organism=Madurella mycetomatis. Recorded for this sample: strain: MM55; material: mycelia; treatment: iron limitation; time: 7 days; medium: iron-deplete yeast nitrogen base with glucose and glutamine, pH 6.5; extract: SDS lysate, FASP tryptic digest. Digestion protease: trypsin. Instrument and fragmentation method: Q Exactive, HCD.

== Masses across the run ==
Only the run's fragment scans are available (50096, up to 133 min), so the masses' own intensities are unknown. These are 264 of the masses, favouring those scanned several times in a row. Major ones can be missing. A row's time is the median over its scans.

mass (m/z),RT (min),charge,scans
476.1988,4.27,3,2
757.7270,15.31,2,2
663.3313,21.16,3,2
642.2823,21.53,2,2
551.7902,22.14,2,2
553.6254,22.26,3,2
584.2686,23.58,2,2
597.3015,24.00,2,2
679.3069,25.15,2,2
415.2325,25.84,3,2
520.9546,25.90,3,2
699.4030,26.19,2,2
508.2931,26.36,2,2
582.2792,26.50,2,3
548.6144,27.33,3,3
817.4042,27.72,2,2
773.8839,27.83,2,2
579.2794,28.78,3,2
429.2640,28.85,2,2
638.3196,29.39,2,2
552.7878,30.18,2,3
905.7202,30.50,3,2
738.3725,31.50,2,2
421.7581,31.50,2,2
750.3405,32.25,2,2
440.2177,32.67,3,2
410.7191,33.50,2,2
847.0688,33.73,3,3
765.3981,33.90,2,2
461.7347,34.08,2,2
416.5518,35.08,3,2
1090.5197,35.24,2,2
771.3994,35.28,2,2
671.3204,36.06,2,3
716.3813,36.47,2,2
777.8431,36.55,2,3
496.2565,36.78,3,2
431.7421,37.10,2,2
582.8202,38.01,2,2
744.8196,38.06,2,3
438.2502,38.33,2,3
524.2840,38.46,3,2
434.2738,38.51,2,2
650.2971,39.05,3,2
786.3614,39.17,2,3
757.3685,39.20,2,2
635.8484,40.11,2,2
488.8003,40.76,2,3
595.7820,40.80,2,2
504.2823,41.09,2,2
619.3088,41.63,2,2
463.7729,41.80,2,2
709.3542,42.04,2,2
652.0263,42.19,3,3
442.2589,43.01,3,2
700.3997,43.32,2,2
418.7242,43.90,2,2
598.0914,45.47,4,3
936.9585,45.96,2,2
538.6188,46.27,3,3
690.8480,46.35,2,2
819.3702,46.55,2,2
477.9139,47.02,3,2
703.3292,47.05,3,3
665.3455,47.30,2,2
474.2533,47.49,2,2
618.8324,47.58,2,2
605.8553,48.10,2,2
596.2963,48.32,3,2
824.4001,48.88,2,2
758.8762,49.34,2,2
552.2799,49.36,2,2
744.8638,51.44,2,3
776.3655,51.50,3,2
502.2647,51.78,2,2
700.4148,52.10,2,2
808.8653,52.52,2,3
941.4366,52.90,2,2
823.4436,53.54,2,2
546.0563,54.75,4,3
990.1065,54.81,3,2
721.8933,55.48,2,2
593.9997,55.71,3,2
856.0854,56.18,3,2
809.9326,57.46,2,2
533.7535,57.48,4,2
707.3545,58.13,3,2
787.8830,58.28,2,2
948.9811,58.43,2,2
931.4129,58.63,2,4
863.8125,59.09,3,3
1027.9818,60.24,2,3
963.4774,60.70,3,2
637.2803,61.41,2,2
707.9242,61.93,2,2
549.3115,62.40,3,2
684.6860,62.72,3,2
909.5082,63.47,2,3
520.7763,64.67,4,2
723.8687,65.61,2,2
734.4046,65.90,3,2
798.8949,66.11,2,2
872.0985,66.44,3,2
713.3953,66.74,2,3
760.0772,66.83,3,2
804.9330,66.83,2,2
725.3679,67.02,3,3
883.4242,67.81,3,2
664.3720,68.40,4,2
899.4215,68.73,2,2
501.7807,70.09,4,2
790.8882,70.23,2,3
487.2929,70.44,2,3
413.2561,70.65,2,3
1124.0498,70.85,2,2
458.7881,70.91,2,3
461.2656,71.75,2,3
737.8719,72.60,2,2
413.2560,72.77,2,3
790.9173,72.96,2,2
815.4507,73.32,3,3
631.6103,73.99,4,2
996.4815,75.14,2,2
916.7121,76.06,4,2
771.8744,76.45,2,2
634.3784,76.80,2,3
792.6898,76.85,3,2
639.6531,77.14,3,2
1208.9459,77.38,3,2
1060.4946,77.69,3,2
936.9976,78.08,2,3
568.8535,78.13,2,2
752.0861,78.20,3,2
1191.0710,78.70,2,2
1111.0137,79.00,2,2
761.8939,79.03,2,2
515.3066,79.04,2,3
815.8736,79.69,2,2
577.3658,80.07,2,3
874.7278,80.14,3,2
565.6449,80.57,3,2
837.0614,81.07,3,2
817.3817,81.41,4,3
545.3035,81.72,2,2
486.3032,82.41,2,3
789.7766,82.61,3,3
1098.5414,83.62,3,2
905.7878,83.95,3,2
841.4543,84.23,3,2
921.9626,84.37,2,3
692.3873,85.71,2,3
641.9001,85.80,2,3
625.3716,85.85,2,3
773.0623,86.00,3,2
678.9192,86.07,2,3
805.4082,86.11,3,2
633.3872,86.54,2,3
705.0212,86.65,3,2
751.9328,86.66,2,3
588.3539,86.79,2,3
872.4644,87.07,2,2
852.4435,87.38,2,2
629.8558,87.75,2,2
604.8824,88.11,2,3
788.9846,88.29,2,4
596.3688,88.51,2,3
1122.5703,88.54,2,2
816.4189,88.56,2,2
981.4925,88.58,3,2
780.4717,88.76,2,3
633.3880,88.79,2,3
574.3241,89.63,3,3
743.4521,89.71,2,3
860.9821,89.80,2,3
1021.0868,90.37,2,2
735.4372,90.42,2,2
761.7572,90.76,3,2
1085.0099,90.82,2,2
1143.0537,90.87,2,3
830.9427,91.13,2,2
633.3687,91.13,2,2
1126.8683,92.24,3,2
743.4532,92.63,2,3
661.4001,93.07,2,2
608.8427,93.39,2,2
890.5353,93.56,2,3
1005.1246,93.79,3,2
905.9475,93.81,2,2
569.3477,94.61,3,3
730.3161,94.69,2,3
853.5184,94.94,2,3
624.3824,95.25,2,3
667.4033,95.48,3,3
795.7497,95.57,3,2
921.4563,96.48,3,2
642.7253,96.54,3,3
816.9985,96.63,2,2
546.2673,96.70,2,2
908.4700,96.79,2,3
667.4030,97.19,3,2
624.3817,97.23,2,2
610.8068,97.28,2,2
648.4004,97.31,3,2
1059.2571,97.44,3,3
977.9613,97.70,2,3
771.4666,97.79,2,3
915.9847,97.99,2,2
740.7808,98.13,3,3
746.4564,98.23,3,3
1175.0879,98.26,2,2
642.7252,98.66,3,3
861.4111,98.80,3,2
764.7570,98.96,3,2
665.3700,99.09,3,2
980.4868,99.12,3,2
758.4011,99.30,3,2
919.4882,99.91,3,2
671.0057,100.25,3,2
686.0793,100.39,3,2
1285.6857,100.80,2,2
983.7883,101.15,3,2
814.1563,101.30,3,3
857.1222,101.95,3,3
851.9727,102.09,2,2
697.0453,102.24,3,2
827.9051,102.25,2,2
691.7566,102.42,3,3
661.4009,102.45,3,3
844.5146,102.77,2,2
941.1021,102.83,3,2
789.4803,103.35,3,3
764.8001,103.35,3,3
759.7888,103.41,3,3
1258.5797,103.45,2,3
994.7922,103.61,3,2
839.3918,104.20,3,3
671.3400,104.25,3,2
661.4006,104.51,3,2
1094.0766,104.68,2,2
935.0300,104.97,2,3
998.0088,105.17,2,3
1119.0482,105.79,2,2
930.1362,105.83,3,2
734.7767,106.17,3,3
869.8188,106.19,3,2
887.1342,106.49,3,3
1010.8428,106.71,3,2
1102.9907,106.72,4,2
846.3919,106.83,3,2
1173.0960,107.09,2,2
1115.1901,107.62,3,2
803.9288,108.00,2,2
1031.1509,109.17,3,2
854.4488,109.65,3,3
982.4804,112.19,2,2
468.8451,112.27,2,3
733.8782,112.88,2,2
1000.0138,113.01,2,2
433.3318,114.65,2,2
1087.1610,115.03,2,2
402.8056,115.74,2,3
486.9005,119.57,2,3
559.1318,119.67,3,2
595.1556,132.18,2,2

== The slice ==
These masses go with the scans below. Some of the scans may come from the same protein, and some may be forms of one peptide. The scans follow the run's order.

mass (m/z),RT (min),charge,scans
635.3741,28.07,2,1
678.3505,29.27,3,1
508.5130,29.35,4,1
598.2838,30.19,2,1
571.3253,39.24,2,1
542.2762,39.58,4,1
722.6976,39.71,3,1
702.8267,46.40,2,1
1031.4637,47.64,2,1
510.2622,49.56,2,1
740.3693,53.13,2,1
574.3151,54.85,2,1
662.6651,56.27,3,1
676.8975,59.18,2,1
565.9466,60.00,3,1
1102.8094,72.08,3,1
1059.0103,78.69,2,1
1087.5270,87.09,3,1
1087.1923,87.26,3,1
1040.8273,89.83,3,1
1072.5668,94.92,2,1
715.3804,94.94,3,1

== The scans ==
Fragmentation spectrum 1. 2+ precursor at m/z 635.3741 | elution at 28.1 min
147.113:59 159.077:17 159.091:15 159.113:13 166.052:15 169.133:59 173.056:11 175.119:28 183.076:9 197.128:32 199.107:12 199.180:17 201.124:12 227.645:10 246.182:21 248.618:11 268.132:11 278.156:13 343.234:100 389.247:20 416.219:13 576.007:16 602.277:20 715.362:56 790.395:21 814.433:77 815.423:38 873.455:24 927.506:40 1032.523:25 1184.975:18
ID: KGTGEEIVIPVK
Match probability: 99%
Fragment ions: 343.234 = y3, 814.433 = b8, 169.133 = PV-CO internal, 147.113 = y1, 715.362 = b7, 927.506 = b9, 197.128 = PV internal, 246.182 = y2, 602.277 = b6, 159.077 = GT internal

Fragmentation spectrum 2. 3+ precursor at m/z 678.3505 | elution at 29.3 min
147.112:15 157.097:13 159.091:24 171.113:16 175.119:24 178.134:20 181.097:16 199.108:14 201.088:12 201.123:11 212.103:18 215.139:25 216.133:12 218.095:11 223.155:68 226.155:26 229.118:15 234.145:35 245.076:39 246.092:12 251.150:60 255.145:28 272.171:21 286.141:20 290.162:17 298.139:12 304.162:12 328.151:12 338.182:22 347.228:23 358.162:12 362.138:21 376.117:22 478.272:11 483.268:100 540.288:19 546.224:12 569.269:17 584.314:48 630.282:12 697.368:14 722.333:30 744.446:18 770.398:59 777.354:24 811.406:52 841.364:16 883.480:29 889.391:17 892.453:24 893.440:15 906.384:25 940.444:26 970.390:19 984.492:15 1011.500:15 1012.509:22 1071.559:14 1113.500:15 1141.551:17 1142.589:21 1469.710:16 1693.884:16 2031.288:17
ID: HLSPKPTEEELWTPNPR selected as M+2
Match probability: 99%
Fragment ions: 483.268 = y4, 223.155 = a2, 251.150 = b2, 770.398 = y6, 584.314 = y5, 883.480 = y7, 255.145 = y2-NH3, 175.119 = y1, 159.091 = imm(W), 1012.509 = y8, 338.182 = b3, 272.171 = y2, 1141.551 = y9, 1693.884 = y14, 328.151 = PTE internal

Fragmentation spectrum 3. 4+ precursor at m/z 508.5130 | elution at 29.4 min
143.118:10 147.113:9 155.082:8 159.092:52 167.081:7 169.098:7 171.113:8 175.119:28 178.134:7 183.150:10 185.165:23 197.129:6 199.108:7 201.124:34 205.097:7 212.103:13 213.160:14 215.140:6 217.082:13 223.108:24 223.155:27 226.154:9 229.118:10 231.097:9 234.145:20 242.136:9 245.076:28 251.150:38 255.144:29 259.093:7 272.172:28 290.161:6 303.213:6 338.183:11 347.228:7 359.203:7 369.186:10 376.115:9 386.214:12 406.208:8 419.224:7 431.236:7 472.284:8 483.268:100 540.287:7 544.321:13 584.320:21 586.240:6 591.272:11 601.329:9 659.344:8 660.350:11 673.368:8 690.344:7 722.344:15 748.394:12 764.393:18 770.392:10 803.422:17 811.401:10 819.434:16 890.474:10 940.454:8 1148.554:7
ID: HLSPKPTEEELWTPNPR
Match probability: 99%
Fragment ions: 483.268 = y4, 159.092 = imm(W), 251.150 = b2, 201.124 = LS internal, 255.144 = y2-NH3, 175.119 = y1, 272.172 = y2, 223.155 = a2, 584.320 = y5, 212.103 = PN internal, 386.214 = y3, 338.183 = b3, 770.392 = y6, 369.186 = y3-NH3, 890.474 = b8, 231.097 = TE internal, 242.136 = y4++, 226.154 = PK internal, 171.113 = PT-CO internal, 259.093 = EE internal, 199.108 = PT internal, 1148.554 = b10

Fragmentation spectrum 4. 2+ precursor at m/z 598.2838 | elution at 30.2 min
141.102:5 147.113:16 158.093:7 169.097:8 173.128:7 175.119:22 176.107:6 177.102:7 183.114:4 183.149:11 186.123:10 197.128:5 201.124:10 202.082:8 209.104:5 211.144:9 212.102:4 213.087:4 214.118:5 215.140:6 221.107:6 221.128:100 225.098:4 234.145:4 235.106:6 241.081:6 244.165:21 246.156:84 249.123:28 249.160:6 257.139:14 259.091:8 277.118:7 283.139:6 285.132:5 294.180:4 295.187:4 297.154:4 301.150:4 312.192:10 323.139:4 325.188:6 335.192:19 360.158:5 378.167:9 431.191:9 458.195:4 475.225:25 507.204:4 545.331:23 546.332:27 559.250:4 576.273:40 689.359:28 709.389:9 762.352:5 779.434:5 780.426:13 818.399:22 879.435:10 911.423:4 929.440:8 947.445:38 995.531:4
ID: TFEELTGGDAR
Match probability: 99%
Fragment ions: 221.128 = a2, 246.156 = y2, 576.273 = y6, 947.445 = y9, 689.359 = y7, 249.123 = b2, 475.225 = y5, 175.119 = y1, 818.399 = y8, 378.167 = b3, 929.440 = y9-H2O, 259.091 = EE internal, 158.093 = y1-NH3, 277.118 = FE internal, 241.081 = EE-H2O internal, 215.140 = LT internal, 197.128 = LT-H2O internal, 360.158 = b3-H2O, 507.204 = b4, 559.250 = y6-NH3, 458.195 = y5-NH3

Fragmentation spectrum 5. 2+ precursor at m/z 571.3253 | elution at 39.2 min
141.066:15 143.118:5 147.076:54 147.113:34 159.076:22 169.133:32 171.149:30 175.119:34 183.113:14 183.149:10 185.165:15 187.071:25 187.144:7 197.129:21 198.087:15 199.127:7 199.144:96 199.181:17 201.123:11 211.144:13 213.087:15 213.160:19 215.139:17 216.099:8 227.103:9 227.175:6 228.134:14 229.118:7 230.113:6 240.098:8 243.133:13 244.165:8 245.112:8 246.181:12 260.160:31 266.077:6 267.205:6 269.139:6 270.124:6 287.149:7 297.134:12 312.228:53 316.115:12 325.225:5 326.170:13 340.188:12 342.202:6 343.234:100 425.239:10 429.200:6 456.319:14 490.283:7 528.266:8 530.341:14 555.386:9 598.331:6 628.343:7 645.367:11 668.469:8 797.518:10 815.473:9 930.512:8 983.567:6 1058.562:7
Compared with scan 1, this peptide measures about 128.10 Da lighter. The peaks in common include that scan's y1, y2 and y3.
ID: GTGEEIVIPVK
Match probability: 99%
Fragment ions: 343.234 = y3, 147.113 = y1, 159.076 = b2, 198.087 = b3-H2O, 141.066 = b2-H2O, 456.319 = y4, 316.115 = GEE internal, 246.181 = y2, 797.518 = y7, 555.386 = y5, 668.469 = y6, 216.099 = b3, 429.200 = GEEI internal, 342.202 = EIV internal, 983.567 = y9, 325.225 = y3-H2O

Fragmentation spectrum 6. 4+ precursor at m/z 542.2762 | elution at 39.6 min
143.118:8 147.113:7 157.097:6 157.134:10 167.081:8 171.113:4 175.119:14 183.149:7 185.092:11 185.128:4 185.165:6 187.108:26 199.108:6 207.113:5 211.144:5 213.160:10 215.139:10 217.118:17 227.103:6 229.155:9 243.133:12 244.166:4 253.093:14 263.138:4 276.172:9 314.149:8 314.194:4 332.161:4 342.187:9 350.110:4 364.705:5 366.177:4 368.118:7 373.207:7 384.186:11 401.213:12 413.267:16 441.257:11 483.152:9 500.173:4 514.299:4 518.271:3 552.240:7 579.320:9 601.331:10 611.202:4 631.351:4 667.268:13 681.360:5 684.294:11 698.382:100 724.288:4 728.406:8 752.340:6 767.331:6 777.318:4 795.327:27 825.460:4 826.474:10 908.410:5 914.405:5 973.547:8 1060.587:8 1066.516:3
ID: ALDHDDQLTPSFKPSLPER
Match probability: 99%
Fragment ions: 698.382 = y6, 795.327 = b7, 253.093 = DH internal, 175.119 = y1, 667.268 = b6, 401.213 = y3, 384.186 = y3-NH3, 185.092 = PS internal, 826.474 = y7, 601.331 = y5, 215.139 = LT internal, 157.134 = a2, 276.172 = FK internal, 579.320 = y10++, 167.081 = PS-H2O internal, 314.149 = PSF-H2O internal, 973.547 = y8, 1060.587 = y9, 368.118 = DHD internal, 183.149 = LP-CO internal, 552.240 = b5, 767.331 = a7, 227.103 = PE internal, 199.108 = TP internal, 157.097 = PS-CO internal, 211.144 = LP internal, 908.410 = b8, 681.360 = y6-NH3, 171.113 = TP-CO internal, 366.177 = LDH internal, 514.299 = y4, 185.128 = b2, 777.318 = b7-H2O, 332.161 = PSF internal

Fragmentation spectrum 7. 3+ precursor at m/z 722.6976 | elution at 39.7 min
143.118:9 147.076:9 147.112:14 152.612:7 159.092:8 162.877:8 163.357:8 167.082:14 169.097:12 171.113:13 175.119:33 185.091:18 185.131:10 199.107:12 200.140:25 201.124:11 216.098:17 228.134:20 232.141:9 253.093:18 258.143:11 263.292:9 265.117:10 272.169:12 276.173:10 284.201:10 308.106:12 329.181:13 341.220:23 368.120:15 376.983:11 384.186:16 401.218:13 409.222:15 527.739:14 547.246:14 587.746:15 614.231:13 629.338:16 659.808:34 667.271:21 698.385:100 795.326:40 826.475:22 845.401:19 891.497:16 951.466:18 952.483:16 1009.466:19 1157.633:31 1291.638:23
The same neutral mass as scan 6, at another charge and at about the same time. Recurring here: that scan's b2, b6, b7, y1, y3, y6 and y7.
ID: ALDHDDQLTPSFKPSLPER
Match probability: 90%
Fragment ions: 698.385 = y6, 795.326 = b7, 175.119 = y1, 1157.633 = y10, 826.475 = y7, 667.271 = b6, 1009.466 = b9, 384.186 = y3-NH3, 368.120 = DHD internal, 401.218 = y3, 185.131 = b2

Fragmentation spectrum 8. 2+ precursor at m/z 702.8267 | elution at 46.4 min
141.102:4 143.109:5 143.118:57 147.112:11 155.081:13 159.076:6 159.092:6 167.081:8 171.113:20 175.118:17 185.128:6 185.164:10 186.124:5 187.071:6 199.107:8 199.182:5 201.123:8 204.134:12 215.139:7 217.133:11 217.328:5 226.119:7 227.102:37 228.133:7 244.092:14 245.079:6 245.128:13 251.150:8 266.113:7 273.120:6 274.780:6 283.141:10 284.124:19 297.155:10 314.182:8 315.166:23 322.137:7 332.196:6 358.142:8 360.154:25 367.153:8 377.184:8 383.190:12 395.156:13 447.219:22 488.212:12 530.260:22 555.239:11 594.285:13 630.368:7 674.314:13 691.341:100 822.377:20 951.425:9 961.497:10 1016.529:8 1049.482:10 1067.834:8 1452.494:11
ID: GLEGPEMPFDQGK
Match probability: 99%
Fragment ions: 691.341 = y6, 143.118 = a2, 360.154 = PFD internal, 315.166 = y3-NH3, 447.219 = y4, 822.377 = y7, 171.113 = b2, 284.124 = EGP internal, 674.314 = y12++, 594.285 = y5, 204.134 = y2, 488.212 = PFDQ internal, 147.112 = y1, 951.425 = y8, 314.182 = y3-H2O, 358.142 = PEM internal, 266.113 = EGP-H2O internal, 332.196 = y3, 186.124 = y2-H2O

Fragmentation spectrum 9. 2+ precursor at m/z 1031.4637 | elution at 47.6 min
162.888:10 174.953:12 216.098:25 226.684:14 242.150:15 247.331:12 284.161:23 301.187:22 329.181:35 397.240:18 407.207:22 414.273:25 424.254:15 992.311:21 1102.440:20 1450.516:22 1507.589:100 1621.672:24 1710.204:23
ID: LSAGLIGSC(cam)TNSSYEDMTR
Match probability: 60%
Could also be: anything else, probability 40%
Fragment ions: 1507.589 = y13, 329.181 = b4, 216.098 = TN internal, 407.207 = y3, 301.187 = a4, 1102.440 = y9, 424.254 = b5-H2O, 242.150 = AGL internal

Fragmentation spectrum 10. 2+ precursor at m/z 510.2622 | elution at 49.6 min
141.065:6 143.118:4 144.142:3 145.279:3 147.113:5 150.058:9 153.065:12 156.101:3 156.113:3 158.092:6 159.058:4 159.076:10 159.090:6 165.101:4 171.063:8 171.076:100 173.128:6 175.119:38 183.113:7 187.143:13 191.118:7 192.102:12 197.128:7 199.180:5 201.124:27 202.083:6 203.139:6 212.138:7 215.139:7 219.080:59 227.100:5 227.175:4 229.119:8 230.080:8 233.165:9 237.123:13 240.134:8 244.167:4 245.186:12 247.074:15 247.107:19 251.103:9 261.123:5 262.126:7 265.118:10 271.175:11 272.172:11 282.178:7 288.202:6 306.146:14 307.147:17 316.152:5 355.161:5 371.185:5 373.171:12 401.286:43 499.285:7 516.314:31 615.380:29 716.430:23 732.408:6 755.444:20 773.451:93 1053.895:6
ID: DMGTVDILR
Match probability: 99%
Fragment ions: 773.451 = y7, 219.080 = a2, 401.286 = y3, 175.119 = y1, 516.314 = y4, 615.380 = y5, 201.124 = TV internal, 716.430 = y6, 755.444 = y7-H2O, 247.074 = b2, 373.171 = GTVD internal, 271.175 = y2-NH3, 159.076 = GT internal, 229.119 = DI internal, 183.113 = TV-H2O internal, 499.285 = y4-NH3, 288.202 = y2, 141.065 = GT-H2O internal, 158.092 = y1-NH3, 173.128 = TV-CO internal, 199.180 = IL-CO internal, 316.152 = TVD internal, 227.175 = IL internal

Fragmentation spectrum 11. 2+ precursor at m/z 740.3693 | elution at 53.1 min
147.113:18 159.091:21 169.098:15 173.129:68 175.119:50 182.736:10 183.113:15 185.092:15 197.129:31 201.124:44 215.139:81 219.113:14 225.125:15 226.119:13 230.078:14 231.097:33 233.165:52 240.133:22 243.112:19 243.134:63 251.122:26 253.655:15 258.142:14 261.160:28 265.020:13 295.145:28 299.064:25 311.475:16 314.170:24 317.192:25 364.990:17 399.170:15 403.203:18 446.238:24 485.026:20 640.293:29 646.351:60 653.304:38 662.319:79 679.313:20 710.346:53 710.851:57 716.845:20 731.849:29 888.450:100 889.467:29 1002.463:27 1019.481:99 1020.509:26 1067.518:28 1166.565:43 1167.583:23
ID: ELAFMNQSLEAAR
Match probability: 99%
Fragment ions: 888.450 = y8, 1019.481 = y9, 215.139 = a2, 243.134 = b2, 646.351 = y6, 175.119 = y1, 1166.565 = y10, 731.849 = parent-NH3++, 1002.463 = y9-NH3, 317.192 = y3, 314.170 = b3, 446.238 = y4, 225.125 = b2-H2O

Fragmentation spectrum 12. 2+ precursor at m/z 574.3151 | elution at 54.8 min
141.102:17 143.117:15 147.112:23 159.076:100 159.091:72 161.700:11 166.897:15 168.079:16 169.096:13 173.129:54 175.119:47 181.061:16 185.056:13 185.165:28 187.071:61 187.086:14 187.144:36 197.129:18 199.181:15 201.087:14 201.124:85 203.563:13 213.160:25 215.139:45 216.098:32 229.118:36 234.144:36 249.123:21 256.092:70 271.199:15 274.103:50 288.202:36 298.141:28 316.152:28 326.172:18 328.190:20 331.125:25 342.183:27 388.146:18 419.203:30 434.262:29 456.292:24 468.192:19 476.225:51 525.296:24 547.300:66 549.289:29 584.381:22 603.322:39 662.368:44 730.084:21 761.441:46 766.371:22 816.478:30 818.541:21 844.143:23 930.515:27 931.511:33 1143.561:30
ID: DASIVLDSLSK
Match probability: 99%
Fragment ions: 159.076 = a2, 256.092 = b3-H2O, 187.071 = b2, 274.103 = b3, 761.441 = y7, 662.368 = y6, 234.144 = y2, 434.262 = y4, 549.289 = y5, 298.141 = LDS-H2O internal, 316.152 = LDS internal, 147.112 = y1

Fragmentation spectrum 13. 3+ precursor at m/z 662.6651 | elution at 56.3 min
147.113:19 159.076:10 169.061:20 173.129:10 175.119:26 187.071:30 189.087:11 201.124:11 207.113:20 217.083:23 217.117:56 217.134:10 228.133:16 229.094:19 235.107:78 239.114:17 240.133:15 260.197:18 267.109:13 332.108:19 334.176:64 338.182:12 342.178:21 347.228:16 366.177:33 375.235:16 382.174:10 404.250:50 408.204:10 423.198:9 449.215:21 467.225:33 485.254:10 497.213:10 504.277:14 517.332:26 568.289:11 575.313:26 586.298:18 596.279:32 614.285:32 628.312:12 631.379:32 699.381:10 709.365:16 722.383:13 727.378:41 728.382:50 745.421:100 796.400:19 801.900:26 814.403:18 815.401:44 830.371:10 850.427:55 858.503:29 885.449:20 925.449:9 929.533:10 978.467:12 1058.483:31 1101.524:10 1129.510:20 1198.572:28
ID: EGVPFTRPTDYFAETVR selected as M+1
Match probability: 99%
Fragment ions: 850.427 = y14++, 187.071 = b2, 1198.572 = y10, 801.900 = y13++, 175.119 = y1, 575.313 = y5, 169.061 = b2-H2O, 885.449 = y7, 375.235 = y3, 504.277 = y4, 722.383 = y6, 159.076 = a2, 1101.524 = y9

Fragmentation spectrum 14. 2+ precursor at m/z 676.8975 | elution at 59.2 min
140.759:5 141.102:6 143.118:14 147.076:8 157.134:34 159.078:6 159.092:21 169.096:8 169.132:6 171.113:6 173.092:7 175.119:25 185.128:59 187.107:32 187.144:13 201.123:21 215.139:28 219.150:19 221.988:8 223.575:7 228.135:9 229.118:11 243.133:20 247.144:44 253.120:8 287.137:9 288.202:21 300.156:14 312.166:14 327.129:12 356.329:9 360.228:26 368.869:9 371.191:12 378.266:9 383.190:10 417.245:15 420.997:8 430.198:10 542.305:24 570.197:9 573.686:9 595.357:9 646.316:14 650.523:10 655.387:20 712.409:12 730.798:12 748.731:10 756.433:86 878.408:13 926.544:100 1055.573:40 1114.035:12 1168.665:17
ID: IALEGITLVNGPR
Match probability: 99%
Fragment ions: 926.544 = y9, 756.433 = y7, 185.128 = b2, 1055.573 = y10, 157.134 = a2, 215.139 = IT internal, 175.119 = y1, 542.305 = y5, 243.133 = LE internal, 655.387 = y6, 1168.665 = y11, 300.156 = LEG internal, 312.166 = y3-NH3, 143.118 = GI-CO internal, 187.144 = IT-CO internal, 371.191 = ALEG internal, 171.113 = GI internal

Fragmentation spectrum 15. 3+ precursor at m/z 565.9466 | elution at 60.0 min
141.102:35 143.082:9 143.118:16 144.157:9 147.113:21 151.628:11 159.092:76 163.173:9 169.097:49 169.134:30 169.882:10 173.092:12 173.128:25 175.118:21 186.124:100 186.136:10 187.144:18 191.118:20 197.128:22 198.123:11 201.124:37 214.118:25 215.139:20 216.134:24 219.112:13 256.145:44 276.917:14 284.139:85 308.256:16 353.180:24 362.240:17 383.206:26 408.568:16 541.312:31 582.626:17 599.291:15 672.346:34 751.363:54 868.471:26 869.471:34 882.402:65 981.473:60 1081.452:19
ID: NVFAPWVMMEESKK
Match probability: 90%
Fragment ions: 186.124 = a2, 159.092 = imm(W), 882.402 = y7, 981.473 = y8, 751.363 = y6, 383.206 = PWV internal, 214.118 = b2, 147.113 = y1, 362.240 = y3

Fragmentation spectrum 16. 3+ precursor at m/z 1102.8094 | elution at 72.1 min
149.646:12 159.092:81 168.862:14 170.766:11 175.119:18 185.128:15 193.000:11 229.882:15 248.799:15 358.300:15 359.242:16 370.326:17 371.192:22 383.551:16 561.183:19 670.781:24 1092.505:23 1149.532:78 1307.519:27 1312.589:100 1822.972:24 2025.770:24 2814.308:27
ID: C(cam)PGYNNENTAWWDGSQIYGSSEEATEALR selected as M+1
Match probability: 60%
Could also be: anything else, probability 40%
Fragment ions: 1312.589 = y12, 159.092 = imm(W), 1149.532 = y11, 1307.519 = b11, 1092.505 = y10, 175.119 = y1, 359.242 = y3, 185.128 = AL internal

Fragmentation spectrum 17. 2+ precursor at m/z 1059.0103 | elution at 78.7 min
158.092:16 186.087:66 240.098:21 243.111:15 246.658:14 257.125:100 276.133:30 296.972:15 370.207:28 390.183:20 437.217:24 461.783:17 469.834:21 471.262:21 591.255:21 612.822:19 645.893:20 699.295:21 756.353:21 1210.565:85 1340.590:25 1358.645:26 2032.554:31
ID: NAALFQNFPGAGATEDAFFK selected as M+1
Match probability: 90%
Fragment ions: 257.125 = b3, 1210.565 = y12, 186.087 = b2, 276.133 = FQ internal, 370.207 = b4, 756.353 = y6, 240.098 = b3-NH3, 158.092 = a2

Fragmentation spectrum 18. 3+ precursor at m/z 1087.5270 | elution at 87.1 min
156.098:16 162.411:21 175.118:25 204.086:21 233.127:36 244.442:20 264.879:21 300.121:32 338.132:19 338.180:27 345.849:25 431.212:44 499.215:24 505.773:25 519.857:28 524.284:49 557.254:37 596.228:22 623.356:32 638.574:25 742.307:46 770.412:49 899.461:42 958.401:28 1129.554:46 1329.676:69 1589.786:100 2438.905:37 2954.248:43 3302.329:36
ID: TSEIISGIPGSGAEQDGAPYSLTEEFVSVYR selected as M+1
Match probability: 90%
Fragment ions: 1589.786 = y13, 1329.676 = y11, 524.284 = y4, 770.412 = y6, 1129.554 = y9, 431.212 = b4, 899.461 = y7, 300.121 = b3-H2O, 623.356 = y5, 338.180 = y2, 175.118 = y1, 499.215 = PGSGAE internal

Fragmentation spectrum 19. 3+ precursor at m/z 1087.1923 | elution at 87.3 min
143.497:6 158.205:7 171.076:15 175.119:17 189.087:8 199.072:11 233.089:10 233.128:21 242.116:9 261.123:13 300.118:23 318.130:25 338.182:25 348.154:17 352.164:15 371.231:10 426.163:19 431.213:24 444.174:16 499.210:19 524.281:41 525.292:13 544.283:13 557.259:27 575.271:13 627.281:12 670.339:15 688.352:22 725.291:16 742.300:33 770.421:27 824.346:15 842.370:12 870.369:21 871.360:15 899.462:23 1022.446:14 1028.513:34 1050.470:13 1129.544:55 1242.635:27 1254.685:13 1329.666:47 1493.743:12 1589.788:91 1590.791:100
ID: TSEIISGIPGSGAEQDGAPYSLTEEFVSVYR
Match probability: 90%
Fragment ions: 1590.791 = y13 isotope, 1589.788 = y13, 1129.544 = y9, 1329.666 = y11, 524.281 = y4, 1028.513 = y8, 1242.635 = y10, 770.421 = y6, 318.130 = b3, 338.182 = y2, 431.213 = b4, 300.118 = b3-H2O, 899.462 = y7, 688.352 = b7, 233.128 = PY-CO internal, 175.119 = y1, 348.154 = PYS internal, 444.174 = AEQD internal, 670.339 = b7-H2O, 171.076 = b2-H2O, 261.123 = PY internal, 371.231 = IISG internal, 242.116 = PGS internal, 189.087 = b2

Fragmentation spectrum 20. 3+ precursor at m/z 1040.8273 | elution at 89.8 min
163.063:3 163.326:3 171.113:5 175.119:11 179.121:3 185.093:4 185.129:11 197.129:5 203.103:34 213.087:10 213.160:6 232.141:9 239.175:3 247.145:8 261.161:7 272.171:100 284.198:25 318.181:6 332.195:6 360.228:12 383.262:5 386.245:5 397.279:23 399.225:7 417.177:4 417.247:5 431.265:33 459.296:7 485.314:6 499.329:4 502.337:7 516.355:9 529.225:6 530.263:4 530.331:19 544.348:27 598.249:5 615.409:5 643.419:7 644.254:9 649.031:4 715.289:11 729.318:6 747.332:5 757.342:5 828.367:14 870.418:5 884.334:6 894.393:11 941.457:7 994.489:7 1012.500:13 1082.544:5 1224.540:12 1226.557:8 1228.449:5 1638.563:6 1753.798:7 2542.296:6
ID: APSGSAEDILAVANAPDFGLGSSVFGSESDPR
Match probability: 90%
Fragment ions: 272.171 = y2, 284.198 = LAV internal, 397.279 = ILAV internal, 828.367 = b9, 1012.500 = b11, 1224.540 = y12, 715.289 = b8, 894.393 = y8, 175.119 = y1, 941.457 = b10, 994.489 = b11-H2O, 1753.798 = y17, 529.225 = PSGSAE internal, 318.181 = FGL internal, 729.318 = y7-H2O, 747.332 = y7, 530.263 = PDFGL internal, 417.177 = PDFG internal

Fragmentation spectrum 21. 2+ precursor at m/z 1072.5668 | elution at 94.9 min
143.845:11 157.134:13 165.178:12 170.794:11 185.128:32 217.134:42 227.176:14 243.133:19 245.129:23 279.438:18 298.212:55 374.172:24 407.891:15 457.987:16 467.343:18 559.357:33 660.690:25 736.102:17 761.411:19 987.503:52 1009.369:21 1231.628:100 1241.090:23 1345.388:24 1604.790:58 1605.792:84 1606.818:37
ID: LALLEPFEPFPESDLTGLR
Match probability: 90%
Fragment ions: 1231.628 = y11, 1605.792 = y14 isotope, 1604.790 = y14, 298.212 = b3, 987.503 = y9, 217.134 = PF-CO internal, 559.357 = y5, 185.128 = b2, 374.172 = EPF internal, 245.129 = PF internal, 243.133 = LE internal, 761.411 = y7, 227.176 = LL internal, 157.134 = a2

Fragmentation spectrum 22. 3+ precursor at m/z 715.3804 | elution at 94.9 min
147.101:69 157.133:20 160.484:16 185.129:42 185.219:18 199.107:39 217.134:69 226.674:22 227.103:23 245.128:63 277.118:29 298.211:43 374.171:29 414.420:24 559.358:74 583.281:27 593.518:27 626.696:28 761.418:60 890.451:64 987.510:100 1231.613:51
Same neutral mass as scan 21, in a different charge state and at about the same time. Recurring here: that scan's b2, b3, y5, y7, y9 and y11.
ID: LALLEPFEPFPESDLTGLR
Match probability: 90%
Fragment ions: 987.510 = y9, 559.358 = y5, 217.134 = PF-CO internal, 890.451 = y8, 245.128 = PF internal, 761.418 = y7, 1231.613 = y11, 298.211 = b3, 185.129 = b2, 199.107 = EP-CO internal, 277.118 = FE internal, 374.171 = EPF internal, 227.103 = EP internal, 157.133 = a2

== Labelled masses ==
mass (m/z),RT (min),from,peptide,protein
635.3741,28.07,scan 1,KGTGEEIVIPVK,"Aconitate hydratase, mitochondrial (A0A175WAP8)"
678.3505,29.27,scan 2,HLSPKPTEEELWTPNPR selected as M+2,Alpha-dioxygenase 2 (A0A175WDQ4)
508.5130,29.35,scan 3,HLSPKPTEEELWTPNPR,Alpha-dioxygenase 2 (A0A175WDQ4)
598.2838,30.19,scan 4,TFEELTGGDAR,Alpha-dioxygenase 2 (A0A175WDQ4)
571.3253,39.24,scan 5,GTGEEIVIPVK,"Aconitate hydratase, mitochondrial (A0A175WAP8)"
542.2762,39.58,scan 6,ALDHDDQLTPSFKPSLPER,Alpha-dioxygenase 2 (A0A175WDQ4)
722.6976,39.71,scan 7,ALDHDDQLTPSFKPSLPER,Alpha-dioxygenase 2 (A0A175WDQ4)
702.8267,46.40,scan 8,GLEGPEMPFDQGK,"Aconitate hydratase, mitochondrial (A0A175WAP8)"
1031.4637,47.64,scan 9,LSAGLIGSC(cam)TNSSYEDMTR (uncertain),"Aconitate hydratase, mitochondrial (A0A175WAP8), if the peptide is right"
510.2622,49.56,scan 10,DMGTVDILR,Alpha-dioxygenase 2 (A0A175WDQ4)
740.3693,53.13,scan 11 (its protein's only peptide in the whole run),ELAFMNQSLEAAR,rRNA-processing protein EBP2 (A0A175W5N6) (rests on one peptide)
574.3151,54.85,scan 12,DASIVLDSLSK,aldehyde dehydrogenase (NAD(+)) (A0A175VN22)
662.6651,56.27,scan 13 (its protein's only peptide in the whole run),EGVPFTRPTDYFAETVR selected as M+1,rRNA-processing protein EBP2 (A0A175W5N6) (rests on one peptide)
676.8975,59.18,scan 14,IALEGITLVNGPR,aldehyde dehydrogenase (NAD(+)) (A0A175VN22)
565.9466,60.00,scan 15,NVFAPWVMMEESKK,Alpha-dioxygenase 2 (A0A175WDQ4)
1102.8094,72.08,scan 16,C(cam)PGYNNENTAWWDGSQIYGSSEEATEALR selected as M+1 (uncertain),"Alpha-dioxygenase 2 (A0A175WDQ4), if the peptide is right"
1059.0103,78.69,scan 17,NAALFQNFPGAGATEDAFFK selected as M+1,"Aconitate hydratase, mitochondrial (A0A175WAP8)"
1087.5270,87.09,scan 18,TSEIISGIPGSGAEQDGAPYSLTEEFVSVYR selected as M+1,Alpha-dioxygenase 2 (A0A175WDQ4)
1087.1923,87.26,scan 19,TSEIISGIPGSGAEQDGAPYSLTEEFVSVYR,Alpha-dioxygenase 2 (A0A175WDQ4)
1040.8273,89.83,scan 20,APSGSAEDILAVANAPDFGLGSSVFGSESDPR,aldehyde dehydrogenase (NAD(+)) (A0A175VN22)
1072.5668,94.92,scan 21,LALLEPFEPFPESDLTGLR,"Aconitate hydratase, mitochondrial (A0A175WAP8)"
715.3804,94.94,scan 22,LALLEPFEPFPESDLTGLR,"Aconitate hydratase, mitochondrial (A0A175WAP8)"

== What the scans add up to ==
- Scans 1, 5, 8, 17, 21 and 22: 5 peptides of Aconitate hydratase, mitochondrial (MMYC01_202252, A0A175WAP8). These scans cover residues 316-335, 540-552, 577-595 and 759-770 of its 803 residues. Scan 9 may belong here too.
- Scans 2, 3, 4, 6, 7, 10, 15, 18 and 19: 6 peptides of Alpha-dioxygenase 2 (MMYC01_203222, A0A175WDQ4). These scans cover residues 18-36, 130-146, 378-408, 488-496, 519-529 and 630-643 of its 653 residues. Scan 16 may belong here too.
- Scans 11 and 13: 2 peptides of rRNA-processing protein EBP2 (MMYC01_204441, A0A175W5N6). These scans cover residues 215-227 and 236-252 of its 429 residues.
- Scans 12, 14 and 20: 3 peptides of aldehyde dehydrogenase (NAD(+)) (MMYC01_210580, A0A175VN22). These scans cover residues 15-27, 307-317 and 447-478 of its 590 residues.